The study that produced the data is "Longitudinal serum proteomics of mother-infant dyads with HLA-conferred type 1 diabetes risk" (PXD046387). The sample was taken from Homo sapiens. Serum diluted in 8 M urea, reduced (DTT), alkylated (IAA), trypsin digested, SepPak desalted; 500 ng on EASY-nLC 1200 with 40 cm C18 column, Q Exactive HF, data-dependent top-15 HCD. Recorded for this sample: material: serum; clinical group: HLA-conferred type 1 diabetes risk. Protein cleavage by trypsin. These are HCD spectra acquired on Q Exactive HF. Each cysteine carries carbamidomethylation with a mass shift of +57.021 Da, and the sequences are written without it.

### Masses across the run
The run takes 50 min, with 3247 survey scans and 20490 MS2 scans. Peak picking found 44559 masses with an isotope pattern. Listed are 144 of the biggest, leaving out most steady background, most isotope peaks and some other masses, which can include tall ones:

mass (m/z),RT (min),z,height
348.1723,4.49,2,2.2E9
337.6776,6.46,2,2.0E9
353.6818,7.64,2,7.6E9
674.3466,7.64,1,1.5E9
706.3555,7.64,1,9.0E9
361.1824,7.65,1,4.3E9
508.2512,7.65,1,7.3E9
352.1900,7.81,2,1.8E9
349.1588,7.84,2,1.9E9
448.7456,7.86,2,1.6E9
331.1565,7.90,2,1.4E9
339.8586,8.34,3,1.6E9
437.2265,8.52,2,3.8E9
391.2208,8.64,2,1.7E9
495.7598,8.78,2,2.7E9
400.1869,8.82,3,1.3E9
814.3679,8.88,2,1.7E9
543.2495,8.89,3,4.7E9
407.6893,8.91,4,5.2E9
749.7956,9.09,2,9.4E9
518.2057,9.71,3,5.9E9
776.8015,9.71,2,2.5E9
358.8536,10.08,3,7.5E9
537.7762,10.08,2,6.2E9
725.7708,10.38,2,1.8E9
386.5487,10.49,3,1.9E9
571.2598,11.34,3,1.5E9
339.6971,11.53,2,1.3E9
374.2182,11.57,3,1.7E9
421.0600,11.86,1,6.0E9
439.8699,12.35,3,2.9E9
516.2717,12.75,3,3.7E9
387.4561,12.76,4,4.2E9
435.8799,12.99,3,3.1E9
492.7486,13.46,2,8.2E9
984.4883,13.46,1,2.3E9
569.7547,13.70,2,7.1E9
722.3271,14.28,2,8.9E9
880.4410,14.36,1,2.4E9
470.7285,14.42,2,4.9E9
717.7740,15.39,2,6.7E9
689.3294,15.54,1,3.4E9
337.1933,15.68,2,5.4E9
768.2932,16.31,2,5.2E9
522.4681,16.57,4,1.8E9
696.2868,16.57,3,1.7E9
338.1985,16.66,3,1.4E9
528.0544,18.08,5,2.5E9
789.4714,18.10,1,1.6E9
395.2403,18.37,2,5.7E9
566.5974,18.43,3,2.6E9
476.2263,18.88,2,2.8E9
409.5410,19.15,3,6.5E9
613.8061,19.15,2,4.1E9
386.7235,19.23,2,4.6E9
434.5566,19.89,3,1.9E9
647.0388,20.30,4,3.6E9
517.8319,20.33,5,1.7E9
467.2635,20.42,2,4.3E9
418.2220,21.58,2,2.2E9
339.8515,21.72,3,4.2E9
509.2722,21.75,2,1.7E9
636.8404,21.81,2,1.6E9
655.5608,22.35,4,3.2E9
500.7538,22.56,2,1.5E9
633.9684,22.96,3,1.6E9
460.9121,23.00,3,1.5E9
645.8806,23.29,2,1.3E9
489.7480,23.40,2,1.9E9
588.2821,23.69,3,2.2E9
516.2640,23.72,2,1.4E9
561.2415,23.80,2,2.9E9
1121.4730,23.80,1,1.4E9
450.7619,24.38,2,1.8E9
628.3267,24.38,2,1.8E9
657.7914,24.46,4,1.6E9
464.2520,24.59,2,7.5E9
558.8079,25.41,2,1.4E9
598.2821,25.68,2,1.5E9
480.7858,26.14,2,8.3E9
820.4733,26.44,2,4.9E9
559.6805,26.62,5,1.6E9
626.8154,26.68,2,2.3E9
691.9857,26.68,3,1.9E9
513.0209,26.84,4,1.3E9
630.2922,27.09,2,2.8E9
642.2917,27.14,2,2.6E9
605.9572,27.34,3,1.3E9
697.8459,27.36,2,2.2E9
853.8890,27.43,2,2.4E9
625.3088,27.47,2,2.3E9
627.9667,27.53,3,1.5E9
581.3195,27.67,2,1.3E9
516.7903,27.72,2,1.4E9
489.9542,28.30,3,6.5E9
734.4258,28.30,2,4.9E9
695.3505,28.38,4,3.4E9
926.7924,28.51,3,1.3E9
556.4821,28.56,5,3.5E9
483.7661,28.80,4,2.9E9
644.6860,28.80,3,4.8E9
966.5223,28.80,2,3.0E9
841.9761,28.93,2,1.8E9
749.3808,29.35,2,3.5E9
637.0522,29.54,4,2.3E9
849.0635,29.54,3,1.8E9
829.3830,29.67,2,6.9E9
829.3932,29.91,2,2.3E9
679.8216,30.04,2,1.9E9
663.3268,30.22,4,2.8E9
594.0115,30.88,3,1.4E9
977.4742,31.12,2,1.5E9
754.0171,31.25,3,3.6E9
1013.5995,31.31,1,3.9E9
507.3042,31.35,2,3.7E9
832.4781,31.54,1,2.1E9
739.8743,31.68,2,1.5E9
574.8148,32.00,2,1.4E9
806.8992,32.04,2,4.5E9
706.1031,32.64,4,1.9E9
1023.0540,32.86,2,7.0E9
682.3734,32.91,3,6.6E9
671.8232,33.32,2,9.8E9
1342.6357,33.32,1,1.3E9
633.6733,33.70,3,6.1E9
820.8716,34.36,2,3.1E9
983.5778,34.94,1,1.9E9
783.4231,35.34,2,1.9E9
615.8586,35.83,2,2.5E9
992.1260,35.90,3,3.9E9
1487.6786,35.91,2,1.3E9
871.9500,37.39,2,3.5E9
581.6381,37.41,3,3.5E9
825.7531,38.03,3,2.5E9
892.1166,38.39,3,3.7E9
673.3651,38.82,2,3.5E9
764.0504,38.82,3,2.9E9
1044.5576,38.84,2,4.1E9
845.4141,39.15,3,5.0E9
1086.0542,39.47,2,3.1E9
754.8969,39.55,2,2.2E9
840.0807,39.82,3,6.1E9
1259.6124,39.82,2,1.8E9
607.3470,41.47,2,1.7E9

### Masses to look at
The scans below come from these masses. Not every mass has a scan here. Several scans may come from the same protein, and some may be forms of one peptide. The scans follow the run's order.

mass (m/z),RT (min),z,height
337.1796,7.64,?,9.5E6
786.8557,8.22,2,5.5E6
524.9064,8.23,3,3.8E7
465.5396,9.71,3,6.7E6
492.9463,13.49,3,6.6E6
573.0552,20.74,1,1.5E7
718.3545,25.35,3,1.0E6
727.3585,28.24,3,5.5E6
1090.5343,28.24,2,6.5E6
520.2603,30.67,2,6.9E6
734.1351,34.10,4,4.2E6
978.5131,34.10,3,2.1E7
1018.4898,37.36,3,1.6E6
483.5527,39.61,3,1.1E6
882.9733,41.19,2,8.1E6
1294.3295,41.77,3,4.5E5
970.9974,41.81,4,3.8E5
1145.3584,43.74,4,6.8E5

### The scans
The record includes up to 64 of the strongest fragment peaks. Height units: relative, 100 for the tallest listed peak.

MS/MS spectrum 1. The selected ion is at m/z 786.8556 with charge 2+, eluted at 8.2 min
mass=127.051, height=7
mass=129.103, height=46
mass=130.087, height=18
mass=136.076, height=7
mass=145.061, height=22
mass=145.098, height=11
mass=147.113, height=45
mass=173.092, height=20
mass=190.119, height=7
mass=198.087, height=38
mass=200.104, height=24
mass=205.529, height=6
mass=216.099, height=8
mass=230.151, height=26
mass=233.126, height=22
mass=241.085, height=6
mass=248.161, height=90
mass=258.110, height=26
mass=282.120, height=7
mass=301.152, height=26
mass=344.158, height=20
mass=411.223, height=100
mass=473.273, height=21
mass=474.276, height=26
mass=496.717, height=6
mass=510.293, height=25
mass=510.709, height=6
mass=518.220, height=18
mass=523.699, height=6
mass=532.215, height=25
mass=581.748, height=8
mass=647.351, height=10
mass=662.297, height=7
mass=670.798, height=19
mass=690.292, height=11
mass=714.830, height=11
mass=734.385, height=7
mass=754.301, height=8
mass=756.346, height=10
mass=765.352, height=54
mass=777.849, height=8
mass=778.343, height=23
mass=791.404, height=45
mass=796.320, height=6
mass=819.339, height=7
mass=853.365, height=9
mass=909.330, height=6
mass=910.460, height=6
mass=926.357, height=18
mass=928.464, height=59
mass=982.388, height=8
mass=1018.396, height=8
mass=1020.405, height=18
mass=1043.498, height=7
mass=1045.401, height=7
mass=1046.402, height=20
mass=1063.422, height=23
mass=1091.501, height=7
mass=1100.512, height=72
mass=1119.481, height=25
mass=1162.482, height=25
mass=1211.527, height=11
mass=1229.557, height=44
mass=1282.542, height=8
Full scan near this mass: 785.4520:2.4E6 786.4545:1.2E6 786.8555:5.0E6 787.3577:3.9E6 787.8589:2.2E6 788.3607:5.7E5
Putative peptide: (carb)-TAQEGDHGSHVYTK
Reliability: probable
Labelled peaks: {"147.11": "y1", "248.16": "y2", "411.22": "y3", "510.29": "y4", "647.35": "y5", "734.39": "y6", "791.40": "y7", "928.46": "y8", "1043.50": "y9", "1100.51": "y10", "1229.56": "y11", "714.83": "y13^2", "145.06": "b1", "216.10": "b2", "344.16": "b3", "926.36": "b9", "1063.42": "b10", "532.22": "b10^2", "1162.48": "b11", "581.75": "b11^2", "129.10": "y1-H2O", "130.09": "y1-NH3", "230.15": "y2-H2O", "910.46": "y8-H2O", "670.80": "y12-NH3^2", "198.09": "b2-H2O", "909.33": "b9-NH3", "1045.40": "b10-H2O", "1046.40": "b10-NH3", "523.70": "b10-NH3^2", "777.85": "parent-H2O^2", "778.34": "parent-NH3^2", "200.10": "internal AQ", "258.11": "internal QE", "282.12": "internal HGS", "136.08": "imm(Y)"}

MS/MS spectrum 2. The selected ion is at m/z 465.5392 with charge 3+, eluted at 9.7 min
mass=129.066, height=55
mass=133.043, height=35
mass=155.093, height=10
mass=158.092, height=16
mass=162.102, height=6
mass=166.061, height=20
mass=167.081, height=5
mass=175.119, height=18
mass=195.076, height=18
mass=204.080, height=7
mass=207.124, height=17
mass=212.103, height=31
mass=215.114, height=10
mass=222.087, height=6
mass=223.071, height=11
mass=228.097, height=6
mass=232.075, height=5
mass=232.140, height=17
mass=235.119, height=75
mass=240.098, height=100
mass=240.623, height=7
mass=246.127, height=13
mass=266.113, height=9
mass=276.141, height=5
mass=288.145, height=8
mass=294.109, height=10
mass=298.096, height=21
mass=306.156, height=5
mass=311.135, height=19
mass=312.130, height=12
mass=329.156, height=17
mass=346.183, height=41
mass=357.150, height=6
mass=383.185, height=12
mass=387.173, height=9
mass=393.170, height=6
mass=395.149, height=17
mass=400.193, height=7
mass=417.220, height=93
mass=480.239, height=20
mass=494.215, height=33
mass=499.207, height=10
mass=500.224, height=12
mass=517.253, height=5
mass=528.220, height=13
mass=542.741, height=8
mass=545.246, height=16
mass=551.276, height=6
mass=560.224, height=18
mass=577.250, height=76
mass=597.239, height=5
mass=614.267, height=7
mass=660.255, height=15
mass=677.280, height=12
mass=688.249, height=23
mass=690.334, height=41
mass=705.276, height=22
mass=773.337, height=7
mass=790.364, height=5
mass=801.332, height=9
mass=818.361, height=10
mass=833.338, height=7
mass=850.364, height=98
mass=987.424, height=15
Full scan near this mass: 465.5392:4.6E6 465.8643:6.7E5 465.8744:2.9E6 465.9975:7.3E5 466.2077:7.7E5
Putative peptide: (pyro)-EQAPHCICANGR
Reliability: favoured
Labelled peaks: {"175.12": "y1", "232.14": "y2", "346.18": "y3", "417.22": "y4", "577.25": "y5", "690.33": "y6", "850.36": "y7", "987.42": "y8", "494.22": "y8^2", "542.74": "y9^2", "240.10": "b2", "311.14": "b3", "545.25": "b5", "705.28": "b6", "818.36": "b7", "158.09": "y1-NH3", "215.11": "y2-NH3", "329.16": "y3-NH3", "400.19": "y4-NH3", "560.22": "y5-NH3", "833.34": "y7-NH3", "222.09": "b2-H2O", "223.07": "b2-NH3", "294.11": "b3-NH3", "528.22": "b5-NH3", "688.25": "b6-NH3", "801.33": "b7-NH3", "212.10": "a2", "517.25": "a5", "677.28": "a6", "790.36": "a7", "204.08": "internal CA-CO", "207.12": "internal PH-CO", "232.08": "internal CA", "235.12": "internal PH", "298.10": "internal HC", "306.16": "internal APH", "395.15": "internal PHC", "133.04": "imm(C(cam))"}

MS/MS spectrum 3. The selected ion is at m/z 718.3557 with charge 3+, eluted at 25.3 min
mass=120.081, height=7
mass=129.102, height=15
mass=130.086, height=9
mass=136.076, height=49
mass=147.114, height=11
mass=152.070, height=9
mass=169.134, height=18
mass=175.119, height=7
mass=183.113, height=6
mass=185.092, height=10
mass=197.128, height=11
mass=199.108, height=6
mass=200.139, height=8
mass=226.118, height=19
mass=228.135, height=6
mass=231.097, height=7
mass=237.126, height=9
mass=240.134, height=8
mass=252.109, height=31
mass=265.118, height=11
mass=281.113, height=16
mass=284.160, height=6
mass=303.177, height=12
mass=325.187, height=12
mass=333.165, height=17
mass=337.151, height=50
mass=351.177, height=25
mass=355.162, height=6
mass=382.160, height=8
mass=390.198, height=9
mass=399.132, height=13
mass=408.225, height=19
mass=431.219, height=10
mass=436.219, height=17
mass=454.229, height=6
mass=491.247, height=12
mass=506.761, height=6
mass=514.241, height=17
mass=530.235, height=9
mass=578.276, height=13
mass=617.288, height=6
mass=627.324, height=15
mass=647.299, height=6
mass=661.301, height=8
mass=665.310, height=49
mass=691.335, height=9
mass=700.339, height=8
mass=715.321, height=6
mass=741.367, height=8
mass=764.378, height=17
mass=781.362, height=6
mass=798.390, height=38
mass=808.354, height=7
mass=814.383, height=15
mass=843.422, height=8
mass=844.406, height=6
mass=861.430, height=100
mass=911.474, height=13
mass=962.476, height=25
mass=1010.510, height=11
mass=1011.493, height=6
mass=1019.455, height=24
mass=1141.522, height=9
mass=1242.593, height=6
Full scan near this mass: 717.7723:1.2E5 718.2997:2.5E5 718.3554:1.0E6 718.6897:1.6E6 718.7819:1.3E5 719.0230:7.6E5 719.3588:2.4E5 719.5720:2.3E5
Putative peptide: unknown

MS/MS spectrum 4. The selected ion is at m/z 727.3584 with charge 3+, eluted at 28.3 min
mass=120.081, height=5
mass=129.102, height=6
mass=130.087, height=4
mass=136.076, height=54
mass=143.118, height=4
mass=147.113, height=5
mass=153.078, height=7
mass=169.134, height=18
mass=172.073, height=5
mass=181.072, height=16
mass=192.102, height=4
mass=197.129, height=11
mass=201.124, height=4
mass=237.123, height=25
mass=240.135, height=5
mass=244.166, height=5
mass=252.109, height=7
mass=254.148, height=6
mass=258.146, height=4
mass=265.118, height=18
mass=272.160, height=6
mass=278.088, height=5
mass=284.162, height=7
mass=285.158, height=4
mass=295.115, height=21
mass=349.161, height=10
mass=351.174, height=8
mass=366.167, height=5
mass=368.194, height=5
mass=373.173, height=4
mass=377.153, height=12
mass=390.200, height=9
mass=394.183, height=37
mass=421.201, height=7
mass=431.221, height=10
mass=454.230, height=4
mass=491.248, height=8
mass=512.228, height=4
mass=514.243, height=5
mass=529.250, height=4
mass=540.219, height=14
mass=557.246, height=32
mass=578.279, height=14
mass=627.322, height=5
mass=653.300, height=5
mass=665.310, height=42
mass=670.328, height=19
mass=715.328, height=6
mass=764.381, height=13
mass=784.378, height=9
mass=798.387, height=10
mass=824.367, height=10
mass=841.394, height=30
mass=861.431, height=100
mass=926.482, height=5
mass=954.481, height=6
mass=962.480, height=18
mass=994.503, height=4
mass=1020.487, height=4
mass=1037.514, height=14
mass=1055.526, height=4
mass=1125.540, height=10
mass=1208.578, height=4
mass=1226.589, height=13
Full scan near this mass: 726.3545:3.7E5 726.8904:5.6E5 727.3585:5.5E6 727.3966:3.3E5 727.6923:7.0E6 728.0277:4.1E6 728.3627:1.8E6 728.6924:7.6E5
Putative peptide: (carb)-HNVYINGITYTPVSSTNEK
Reliability: probable
Labelled peaks: {"147.11": "y1", "390.20": "y3", "491.25": "y4", "578.28": "y5", "665.31": "y6", "764.38": "y7", "861.43": "y8", "431.22": "y8^2", "962.48": "y9", "1125.54": "y10", "1226.59": "y11", "181.07": "b1", "295.12": "b2", "394.18": "b3", "557.25": "b4", "670.33": "b5", "784.38": "b6", "841.39": "b7", "421.20": "b7^2", "954.48": "b8", "1055.53": "b9", "129.10": "y1-H2O", "130.09": "y1-NH3", "258.15": "y2-H2O", "373.17": "y3-NH3", "237.12": "y4-H2O^2", "1208.58": "y11-H2O", "278.09": "b2-NH3", "377.15": "b3-NH3", "540.22": "b4-NH3", "653.30": "b5-NH3", "824.37": "b7-NH3", "1037.51": "b9-H2O", "153.08": "a1", "529.25": "a4", "926.48": "a8", "169.13": "internal PV-CO", "172.07": "internal NG", "197.13": "internal PV", "254.15": "internal GIT-H2O", "265.12": "internal TY", "272.16": "internal GIT", "284.16": "internal PVS", "285.16": "internal ING", "366.17": "internal TYT", "136.08": "imm(Y)"}

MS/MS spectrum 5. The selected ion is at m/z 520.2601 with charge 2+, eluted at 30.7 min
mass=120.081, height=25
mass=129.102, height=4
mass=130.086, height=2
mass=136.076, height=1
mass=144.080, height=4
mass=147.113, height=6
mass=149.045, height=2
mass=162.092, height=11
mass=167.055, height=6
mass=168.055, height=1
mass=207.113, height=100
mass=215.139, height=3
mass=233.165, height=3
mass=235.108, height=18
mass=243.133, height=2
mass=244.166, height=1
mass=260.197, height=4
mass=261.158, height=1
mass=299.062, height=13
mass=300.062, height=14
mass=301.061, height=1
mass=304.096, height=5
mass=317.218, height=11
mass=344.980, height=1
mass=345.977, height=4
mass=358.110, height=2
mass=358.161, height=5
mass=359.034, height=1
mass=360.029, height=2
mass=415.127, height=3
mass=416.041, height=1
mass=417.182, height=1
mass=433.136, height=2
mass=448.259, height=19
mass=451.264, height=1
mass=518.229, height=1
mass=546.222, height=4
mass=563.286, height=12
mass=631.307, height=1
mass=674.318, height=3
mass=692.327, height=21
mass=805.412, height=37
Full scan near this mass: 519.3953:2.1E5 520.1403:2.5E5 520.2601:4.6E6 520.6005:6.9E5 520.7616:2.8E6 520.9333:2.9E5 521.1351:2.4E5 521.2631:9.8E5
Putative peptide: SFLEDMGLK
Reliability: secure
Labelled peaks: {"147.11": "y1", "260.20": "y2", "317.22": "y3", "448.26": "y4", "563.29": "y5", "692.33": "y6", "805.41": "y7", "235.11": "b2", "129.10": "y1-H2O", "130.09": "y1-NH3", "674.32": "y6-H2O", "207.11": "a2", "215.14": "internal LE-CO", "233.17": "internal FL-CO", "243.13": "internal LE", "261.16": "internal FL", "304.10": "internal DMG", "358.16": "internal LED", "417.18": "internal DMGL", "433.14": "internal EDMG", "120.08": "imm(F)"}

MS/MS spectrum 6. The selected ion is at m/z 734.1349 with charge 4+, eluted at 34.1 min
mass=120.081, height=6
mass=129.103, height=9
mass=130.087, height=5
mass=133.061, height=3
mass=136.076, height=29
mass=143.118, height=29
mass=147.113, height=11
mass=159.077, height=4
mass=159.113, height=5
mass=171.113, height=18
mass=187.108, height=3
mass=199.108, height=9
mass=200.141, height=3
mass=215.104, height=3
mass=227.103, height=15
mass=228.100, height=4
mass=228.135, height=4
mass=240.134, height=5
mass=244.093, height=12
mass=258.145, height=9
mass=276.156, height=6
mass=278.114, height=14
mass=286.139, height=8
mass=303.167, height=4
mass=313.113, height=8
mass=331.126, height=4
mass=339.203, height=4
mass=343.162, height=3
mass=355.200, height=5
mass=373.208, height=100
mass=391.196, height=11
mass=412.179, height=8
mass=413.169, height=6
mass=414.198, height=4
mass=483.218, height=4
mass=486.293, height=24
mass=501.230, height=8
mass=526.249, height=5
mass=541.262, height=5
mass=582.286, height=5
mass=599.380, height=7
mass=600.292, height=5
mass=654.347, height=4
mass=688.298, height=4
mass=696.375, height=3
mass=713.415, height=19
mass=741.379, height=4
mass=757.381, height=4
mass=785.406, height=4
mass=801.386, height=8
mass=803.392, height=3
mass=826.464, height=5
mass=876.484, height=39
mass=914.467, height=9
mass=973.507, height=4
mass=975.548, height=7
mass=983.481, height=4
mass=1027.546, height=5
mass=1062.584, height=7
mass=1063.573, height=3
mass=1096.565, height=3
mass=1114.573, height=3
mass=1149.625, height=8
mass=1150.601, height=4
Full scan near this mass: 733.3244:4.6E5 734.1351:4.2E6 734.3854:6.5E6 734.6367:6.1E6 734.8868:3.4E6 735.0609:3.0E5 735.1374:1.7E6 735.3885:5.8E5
Putative peptide: AVDQSVLLM(ox)KPDAELSASSVYNLLPEK
Reliability: secure
Labelled peaks: {"147.11": "y1", "276.16": "y2", "373.21": "y3", "187.11": "y3^2", "486.29": "y4", "599.38": "y5", "713.42": "y6", "876.48": "y7", "975.55": "y8", "1062.58": "y9", "1149.63": "y10", "654.35": "y12^2", "171.11": "b2", "286.14": "b3", "414.20": "b4", "501.23": "b5", "600.29": "b6", "826.46": "b8", "973.51": "b9", "757.38": "b14^2", "129.10": "y1-H2O", "130.09": "y1-NH3", "355.20": "y3-H2O", "483.22": "b5-H2O", "582.29": "b6-H2O", "143.12": "a2", "258.15": "a3", "159.08": "internal SA", "199.11": "internal PE-CO", "200.14": "internal NL-CO", "215.10": "internal VD", "227.10": "internal PE", "228.14": "internal NL", "244.09": "internal DQ", "278.11": "internal YN", "313.11": "internal DQS-H2O", "331.13": "internal DQS", "343.16": "internal VDQ", "391.20": "internal YNL", "413.17": "internal PDAE", "526.25": "internal PDAEL", "136.08": "imm(Y)"}

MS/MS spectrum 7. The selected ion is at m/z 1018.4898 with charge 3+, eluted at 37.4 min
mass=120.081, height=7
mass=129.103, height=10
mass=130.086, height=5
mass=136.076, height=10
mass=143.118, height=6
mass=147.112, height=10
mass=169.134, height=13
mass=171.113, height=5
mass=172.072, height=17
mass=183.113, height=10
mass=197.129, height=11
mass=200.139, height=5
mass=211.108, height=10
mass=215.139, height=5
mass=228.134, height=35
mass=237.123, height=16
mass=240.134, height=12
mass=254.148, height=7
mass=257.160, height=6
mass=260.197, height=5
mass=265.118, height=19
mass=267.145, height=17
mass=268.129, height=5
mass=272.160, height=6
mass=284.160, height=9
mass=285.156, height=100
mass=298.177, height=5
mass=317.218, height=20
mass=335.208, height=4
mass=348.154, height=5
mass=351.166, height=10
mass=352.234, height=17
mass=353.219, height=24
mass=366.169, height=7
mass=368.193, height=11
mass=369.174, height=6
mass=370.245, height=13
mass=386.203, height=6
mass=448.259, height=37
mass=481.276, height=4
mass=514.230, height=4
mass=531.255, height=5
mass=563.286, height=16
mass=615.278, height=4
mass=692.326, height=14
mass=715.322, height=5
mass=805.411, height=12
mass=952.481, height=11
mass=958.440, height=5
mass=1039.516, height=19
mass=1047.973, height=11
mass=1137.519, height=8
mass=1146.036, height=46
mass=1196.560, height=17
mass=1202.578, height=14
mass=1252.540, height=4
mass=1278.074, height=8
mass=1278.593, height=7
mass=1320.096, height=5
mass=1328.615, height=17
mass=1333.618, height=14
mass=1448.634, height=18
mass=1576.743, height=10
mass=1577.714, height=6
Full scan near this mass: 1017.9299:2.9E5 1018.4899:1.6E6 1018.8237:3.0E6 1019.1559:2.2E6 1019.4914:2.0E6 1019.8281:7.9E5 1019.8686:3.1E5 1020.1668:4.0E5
Relative to scan 5, the neutral mass is about 2013.94 Da heavier. Recurring here: scan 5's y1, y2, y3, y4, y5, y6 and y7.
Putative peptide: INGITYTPVSSTNEKDMYSFLEDMGLK
Reliability: secure
Labelled peaks: {"147.11": "y1", "260.20": "y2", "317.22": "y3", "448.26": "y4", "563.29": "y5", "692.33": "y6", "805.41": "y7", "952.48": "y8", "1039.52": "y9", "1202.58": "y10", "1333.62": "y11", "1448.63": "y12", "1576.74": "y13", "1047.97": "y18^2", "1146.04": "y20^2", "1196.56": "y21^2", "1278.07": "y22^2", "1328.62": "y23^2", "228.13": "b2", "285.16": "b3", "129.10": "y1-H2O", "130.09": "y1-NH3", "1137.52": "y20-NH3^2", "1320.10": "y23-NH3^2", "211.11": "b2-NH3", "267.15": "b3-H2O", "268.13": "b3-NH3", "481.28": "b5-H2O", "200.14": "a2", "257.16": "a3", "143.12": "internal GI-CO", "169.13": "internal PV-CO", "171.11": "internal GI", "172.07": "internal NG", "197.13": "internal PV", "215.14": "internal IT", "237.12": "internal TY-CO", "254.15": "internal GIT-H2O", "265.12": "internal TY", "272.16": "internal GIT", "284.16": "internal PVS", "298.18": "internal TPV", "348.15": "internal TYT-H2O", "366.17": "internal TYT", "386.20": "internal NGIT", "120.08": "imm(F)", "136.08": "imm(Y)"}

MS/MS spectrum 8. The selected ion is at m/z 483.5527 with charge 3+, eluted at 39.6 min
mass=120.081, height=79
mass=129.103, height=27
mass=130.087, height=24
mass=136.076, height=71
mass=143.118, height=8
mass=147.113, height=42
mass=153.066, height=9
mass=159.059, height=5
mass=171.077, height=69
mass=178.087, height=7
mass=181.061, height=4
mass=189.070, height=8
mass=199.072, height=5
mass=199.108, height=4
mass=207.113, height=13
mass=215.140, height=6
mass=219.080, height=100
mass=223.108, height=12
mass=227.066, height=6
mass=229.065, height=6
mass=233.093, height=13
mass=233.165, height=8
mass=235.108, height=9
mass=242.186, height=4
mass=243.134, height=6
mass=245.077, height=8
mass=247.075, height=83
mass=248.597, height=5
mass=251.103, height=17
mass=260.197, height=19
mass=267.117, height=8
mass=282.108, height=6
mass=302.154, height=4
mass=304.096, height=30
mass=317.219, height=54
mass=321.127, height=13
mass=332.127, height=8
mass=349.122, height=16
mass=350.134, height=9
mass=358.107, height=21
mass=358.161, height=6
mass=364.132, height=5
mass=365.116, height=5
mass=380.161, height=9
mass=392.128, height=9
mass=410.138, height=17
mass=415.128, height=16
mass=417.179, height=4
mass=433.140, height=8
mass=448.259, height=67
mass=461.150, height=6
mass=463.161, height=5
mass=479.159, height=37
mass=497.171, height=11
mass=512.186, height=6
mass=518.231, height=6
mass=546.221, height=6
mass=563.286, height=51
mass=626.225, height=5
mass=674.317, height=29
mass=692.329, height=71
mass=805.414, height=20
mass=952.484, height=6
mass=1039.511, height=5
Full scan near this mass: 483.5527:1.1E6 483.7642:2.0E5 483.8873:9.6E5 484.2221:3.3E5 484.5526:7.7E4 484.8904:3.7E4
Compared with scan 5, the neutral mass is about 409.13 Da heavier. The peaks in common include that scan's y1, y2, y3, y4, y5, y6 and y7.
Putative peptide: DMYSFLEDMGLK
Reliability: secure
Labelled peaks: {"147.11": "y1", "260.20": "y2", "317.22": "y3", "448.26": "y4", "563.29": "y5", "692.33": "y6", "805.41": "y7", "952.48": "y8", "1039.51": "y9", "247.08": "b2", "410.14": "b3", "497.17": "b4", "129.10": "y1-H2O", "130.09": "y1-NH3", "242.19": "y2-H2O", "674.32": "y6-H2O", "229.07": "b2-H2O", "392.13": "b3-H2O", "479.16": "b4-H2O", "626.23": "b5-H2O", "219.08": "a2", "189.07": "internal MG", "207.11": "internal SF-CO", "215.14": "internal LE-CO", "223.11": "internal YS-CO", "227.07": "internal ED-H2O", "233.09": "internal YS-H2O", "235.11": "internal SF", "243.13": "internal LE", "245.08": "internal ED", "251.10": "internal YS", "302.15": "internal MGL", "304.10": "internal DMG", "358.16": "internal LED", "417.18": "internal DMGL", "433.14": "internal EDMG", "120.08": "imm(F)", "136.08": "imm(Y)"}

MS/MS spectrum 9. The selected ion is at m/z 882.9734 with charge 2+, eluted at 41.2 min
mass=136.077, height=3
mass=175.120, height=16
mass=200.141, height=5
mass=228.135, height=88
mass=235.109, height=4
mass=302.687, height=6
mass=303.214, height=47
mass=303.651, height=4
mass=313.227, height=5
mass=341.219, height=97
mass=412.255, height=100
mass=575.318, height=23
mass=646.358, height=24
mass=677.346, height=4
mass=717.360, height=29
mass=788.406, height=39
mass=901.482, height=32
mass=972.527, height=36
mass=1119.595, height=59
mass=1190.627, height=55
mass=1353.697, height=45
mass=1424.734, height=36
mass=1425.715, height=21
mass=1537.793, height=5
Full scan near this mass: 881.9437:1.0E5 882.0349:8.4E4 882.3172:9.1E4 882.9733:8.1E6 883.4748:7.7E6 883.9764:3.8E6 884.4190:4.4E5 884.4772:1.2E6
Putative peptide: (carb)-ALLAYAFALAGNQDKR
Reliability: probable
Labelled peaks: {"175.12": "y1", "303.21": "y2", "717.36": "y6", "788.41": "y7", "901.48": "y8", "972.53": "y9", "1119.60": "y10", "1190.63": "y11", "1353.70": "y12", "677.35": "y12^2", "1424.73": "y13", "1537.79": "y14", "228.14": "b2", "341.22": "b3", "412.26": "b4", "575.32": "b5", "646.36": "b6", "200.14": "a2", "313.23": "a3", "235.11": "internal AY", "136.08": "imm(Y)"}

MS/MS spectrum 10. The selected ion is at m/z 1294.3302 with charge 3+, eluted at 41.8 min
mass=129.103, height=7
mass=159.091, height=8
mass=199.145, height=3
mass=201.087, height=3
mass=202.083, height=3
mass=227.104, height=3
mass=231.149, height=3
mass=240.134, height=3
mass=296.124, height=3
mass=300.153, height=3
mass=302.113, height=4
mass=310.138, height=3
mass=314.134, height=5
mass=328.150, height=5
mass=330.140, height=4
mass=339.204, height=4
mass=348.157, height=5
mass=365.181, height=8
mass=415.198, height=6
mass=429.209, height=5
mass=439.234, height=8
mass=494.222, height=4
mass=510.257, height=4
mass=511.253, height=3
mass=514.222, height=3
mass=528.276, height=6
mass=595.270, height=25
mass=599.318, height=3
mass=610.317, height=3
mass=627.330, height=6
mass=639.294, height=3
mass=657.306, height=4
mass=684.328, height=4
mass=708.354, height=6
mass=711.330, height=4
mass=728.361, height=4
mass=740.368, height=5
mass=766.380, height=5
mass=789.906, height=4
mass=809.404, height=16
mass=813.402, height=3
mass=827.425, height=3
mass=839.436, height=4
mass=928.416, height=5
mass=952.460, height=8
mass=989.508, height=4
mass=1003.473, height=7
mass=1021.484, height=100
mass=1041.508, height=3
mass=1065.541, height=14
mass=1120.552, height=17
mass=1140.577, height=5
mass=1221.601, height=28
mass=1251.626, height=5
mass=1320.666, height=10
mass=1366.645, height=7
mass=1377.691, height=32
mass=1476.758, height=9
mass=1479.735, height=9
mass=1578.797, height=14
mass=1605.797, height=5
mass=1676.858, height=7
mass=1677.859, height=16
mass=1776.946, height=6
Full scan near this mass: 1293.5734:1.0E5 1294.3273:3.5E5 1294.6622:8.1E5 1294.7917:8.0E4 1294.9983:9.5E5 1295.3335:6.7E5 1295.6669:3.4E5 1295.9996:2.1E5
Putative peptide: KYFPETWIWDLVVVNSAGVAEVGVTVPDTITEW(diox)K
Reliability: probable
Labelled peaks: {"365.18": "y2", "494.22": "y3", "595.27": "y4", "708.35": "y5", "809.40": "y6", "1021.48": "y8", "1120.55": "y9", "1221.60": "y10", "1320.67": "y11", "1377.69": "y12", "1476.76": "y13", "1605.80": "y14", "439.23": "b3", "766.38": "b6", "952.46": "b7", "1065.54": "b8", "1251.63": "b9", "1366.65": "b10", "1479.74": "b11", "740.37": "b11^2", "1578.80": "b12", "789.91": "b12^2", "1677.86": "b13", "839.44": "b13^2", "1776.95": "b14", "989.51": "b16^2", "129.10": "y1-H2O", "348.16": "y2-NH3", "1003.47": "y8-H2O", "199.15": "internal VV", "201.09": "internal AE", "202.08": "internal NS", "227.10": "internal PE", "296.12": "internal PDT-H2O", "300.15": "internal VAE", "302.11": "internal WD", "310.14": "internal PET-H2O", "314.13": "internal PDT", "328.15": "internal PET", "330.14": "internal NSAG", "415.20": "internal IWD", "657.31": "internal PDTITE", "159.09": "imm(W)"}

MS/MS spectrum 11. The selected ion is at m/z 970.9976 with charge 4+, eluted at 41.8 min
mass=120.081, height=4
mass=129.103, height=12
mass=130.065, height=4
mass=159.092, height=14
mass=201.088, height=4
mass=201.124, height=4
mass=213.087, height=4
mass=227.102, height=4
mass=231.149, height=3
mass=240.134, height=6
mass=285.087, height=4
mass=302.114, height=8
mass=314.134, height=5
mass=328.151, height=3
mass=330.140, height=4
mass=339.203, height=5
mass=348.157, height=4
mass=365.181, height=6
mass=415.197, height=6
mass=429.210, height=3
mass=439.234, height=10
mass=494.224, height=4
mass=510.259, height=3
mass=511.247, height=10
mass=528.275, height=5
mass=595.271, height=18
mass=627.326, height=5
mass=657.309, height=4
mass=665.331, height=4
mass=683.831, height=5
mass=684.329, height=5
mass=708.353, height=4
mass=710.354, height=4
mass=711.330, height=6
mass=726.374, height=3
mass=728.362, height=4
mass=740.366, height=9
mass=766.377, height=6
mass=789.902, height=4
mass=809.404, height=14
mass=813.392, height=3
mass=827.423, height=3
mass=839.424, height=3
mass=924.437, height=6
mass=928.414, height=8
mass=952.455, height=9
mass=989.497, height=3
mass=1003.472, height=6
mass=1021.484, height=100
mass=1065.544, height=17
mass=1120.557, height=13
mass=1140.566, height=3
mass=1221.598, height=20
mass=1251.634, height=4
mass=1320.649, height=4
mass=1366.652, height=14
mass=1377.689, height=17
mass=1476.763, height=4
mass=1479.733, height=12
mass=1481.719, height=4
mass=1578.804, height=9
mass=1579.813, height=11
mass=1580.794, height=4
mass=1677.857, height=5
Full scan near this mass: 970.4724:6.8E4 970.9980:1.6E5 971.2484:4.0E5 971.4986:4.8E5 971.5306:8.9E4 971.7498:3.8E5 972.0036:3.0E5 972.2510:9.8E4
The same neutral mass as scan 10, in a different charge state and at about the same time. Shared peaks include scan 10's y5, y6, y8, y9, y10, y11, y12 and y13.
Putative peptide: KYFPETWIWDLVVVNSAGVAEVGVTVPDTITEW(diox)K
Reliability: probable
Labelled peaks: {"365.18": "y2", "494.22": "y3", "595.27": "y4", "708.35": "y5", "809.40": "y6", "924.44": "y7", "1021.48": "y8", "511.25": "y8^2", "1120.56": "y9", "1221.60": "y10", "1320.65": "y11", "1377.69": "y12", "1476.76": "y13", "439.23": "b3", "665.33": "b5", "766.38": "b6", "952.46": "b7", "1065.54": "b8", "1251.63": "b9", "1366.65": "b10", "683.83": "b10^2", "1479.73": "b11", "740.37": "b11^2", "1578.80": "b12", "789.90": "b12^2", "1677.86": "b13", "839.42": "b13^2", "989.50": "b16^2", "129.10": "y1-H2O", "348.16": "y2-NH3", "1003.47": "y8-H2O", "201.09": "internal AE", "201.12": "internal VT", "213.09": "internal PD", "227.10": "internal PE", "302.11": "internal WD", "314.13": "internal PDT", "328.15": "internal PET", "330.14": "internal NSAG", "415.20": "internal IWD", "657.31": "internal PDTITE", "813.39": "internal PETWIW", "120.08": "imm(F)", "159.09": "imm(W)", "684.33": "b10^2+i", "1579.81": "b12+i"}

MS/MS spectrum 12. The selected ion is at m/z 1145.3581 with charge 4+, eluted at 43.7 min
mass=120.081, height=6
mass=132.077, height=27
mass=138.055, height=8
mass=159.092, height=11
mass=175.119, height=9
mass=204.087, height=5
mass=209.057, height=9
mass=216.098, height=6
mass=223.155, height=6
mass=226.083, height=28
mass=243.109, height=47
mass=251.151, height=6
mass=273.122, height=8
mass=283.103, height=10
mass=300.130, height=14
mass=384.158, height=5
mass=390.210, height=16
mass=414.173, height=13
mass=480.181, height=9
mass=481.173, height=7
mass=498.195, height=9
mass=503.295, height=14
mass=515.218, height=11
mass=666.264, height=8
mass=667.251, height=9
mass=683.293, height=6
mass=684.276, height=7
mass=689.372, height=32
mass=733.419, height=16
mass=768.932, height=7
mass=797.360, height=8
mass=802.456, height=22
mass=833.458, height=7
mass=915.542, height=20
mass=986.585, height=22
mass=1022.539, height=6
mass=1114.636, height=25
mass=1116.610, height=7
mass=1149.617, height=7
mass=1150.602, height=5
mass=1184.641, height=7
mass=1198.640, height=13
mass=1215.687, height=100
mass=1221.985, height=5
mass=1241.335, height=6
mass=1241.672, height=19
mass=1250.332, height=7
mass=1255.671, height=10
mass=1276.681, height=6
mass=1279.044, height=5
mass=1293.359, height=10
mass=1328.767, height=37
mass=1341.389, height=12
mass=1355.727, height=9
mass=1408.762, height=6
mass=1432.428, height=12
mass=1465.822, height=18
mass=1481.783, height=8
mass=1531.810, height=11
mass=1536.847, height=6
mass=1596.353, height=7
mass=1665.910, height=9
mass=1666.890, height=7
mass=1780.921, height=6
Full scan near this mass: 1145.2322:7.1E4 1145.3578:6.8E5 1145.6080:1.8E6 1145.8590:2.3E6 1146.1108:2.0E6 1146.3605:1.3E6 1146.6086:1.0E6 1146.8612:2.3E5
Putative peptide: NQGNTWLTAFVLK(carb)TFAQARAYIFIDEAHITQALIWLSQR
Reliability: probable
Labelled peaks: {"175.12": "y1", "390.21": "y3", "503.30": "y4", "689.37": "y5", "802.46": "y6", "915.54": "y7", "986.59": "y8", "1114.64": "y9", "1215.69": "y10", "1328.77": "y11", "1465.82": "y12", "733.42": "y12^2", "1536.85": "y13", "768.93": "y13^2", "1665.91": "y14", "833.46": "y14^2", "1780.92": "y15", "1531.81": "y26^2", "1255.67": "y32^3", "1293.36": "y33^3", "243.11": "b2", "300.13": "b3", "414.17": "b4", "515.22": "b5", "1198.64": "y10-NH3", "1150.60": "y19-NH3^2", "226.08": "b2-NH3", "283.10": "b3-NH3", "498.20": "b5-NH3", "683.29": "b6-H2O", "684.28": "b6-NH3", "797.36": "b7-NH3", "216.10": "internal NT", "223.16": "internal HI-CO", "251.15": "internal HI", "273.12": "internal GNT", "120.08": "imm(F)", "159.09": "imm(W)"}

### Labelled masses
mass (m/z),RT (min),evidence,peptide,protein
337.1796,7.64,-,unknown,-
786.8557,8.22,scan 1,(carb)-TAQEGDHGSHVYTK,A2M
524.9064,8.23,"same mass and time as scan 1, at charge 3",(carb)-TAQEGDHGSHVYTK,A2M
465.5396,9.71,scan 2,(pyro)-EQAPHCICANGR (uncertain),"A2M, if the peptide is right"
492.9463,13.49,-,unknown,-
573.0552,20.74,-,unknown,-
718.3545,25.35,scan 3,unknown,-
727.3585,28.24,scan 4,(carb)-HNVYINGITYTPVSSTNEK,A2M
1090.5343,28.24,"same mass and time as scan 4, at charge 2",(carb)-HNVYINGITYTPVSSTNEK,A2M
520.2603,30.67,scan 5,SFLEDMGLK,A2M
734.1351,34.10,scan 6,AVDQSVLLM(ox)KPDAELSASSVYNLLPEK,A2M
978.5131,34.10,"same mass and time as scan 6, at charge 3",AVDQSVLLM(ox)KPDAELSASSVYNLLPEK,A2M
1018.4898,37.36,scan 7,INGITYTPVSSTNEKDMYSFLEDMGLK,A2M
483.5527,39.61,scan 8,DMYSFLEDMGLK,A2M
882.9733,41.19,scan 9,(carb)-ALLAYAFALAGNQDKR,A2M
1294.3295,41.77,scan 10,KYFPETWIWDLVVVNSAGVAEVGVTVPDTITEW(diox)K,A2M
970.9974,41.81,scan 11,KYFPETWIWDLVVVNSAGVAEVGVTVPDTITEW(diox)K,A2M
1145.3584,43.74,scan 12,NQGNTWLTAFVLK(carb)TFAQARAYIFIDEAHITQALIWLSQR,A2M

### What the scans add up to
- Scans 1, 4, 5, 6, 7, 8, 9, 10, 11 and 12: 9 peptides of Alpha-2-macroglobulin (A2M, P01023). These scans cover residues 599-625, 646-676, 733-766, 1035-1073 and 1134-1163 of its 1474 residues. Scan 2 may belong here too.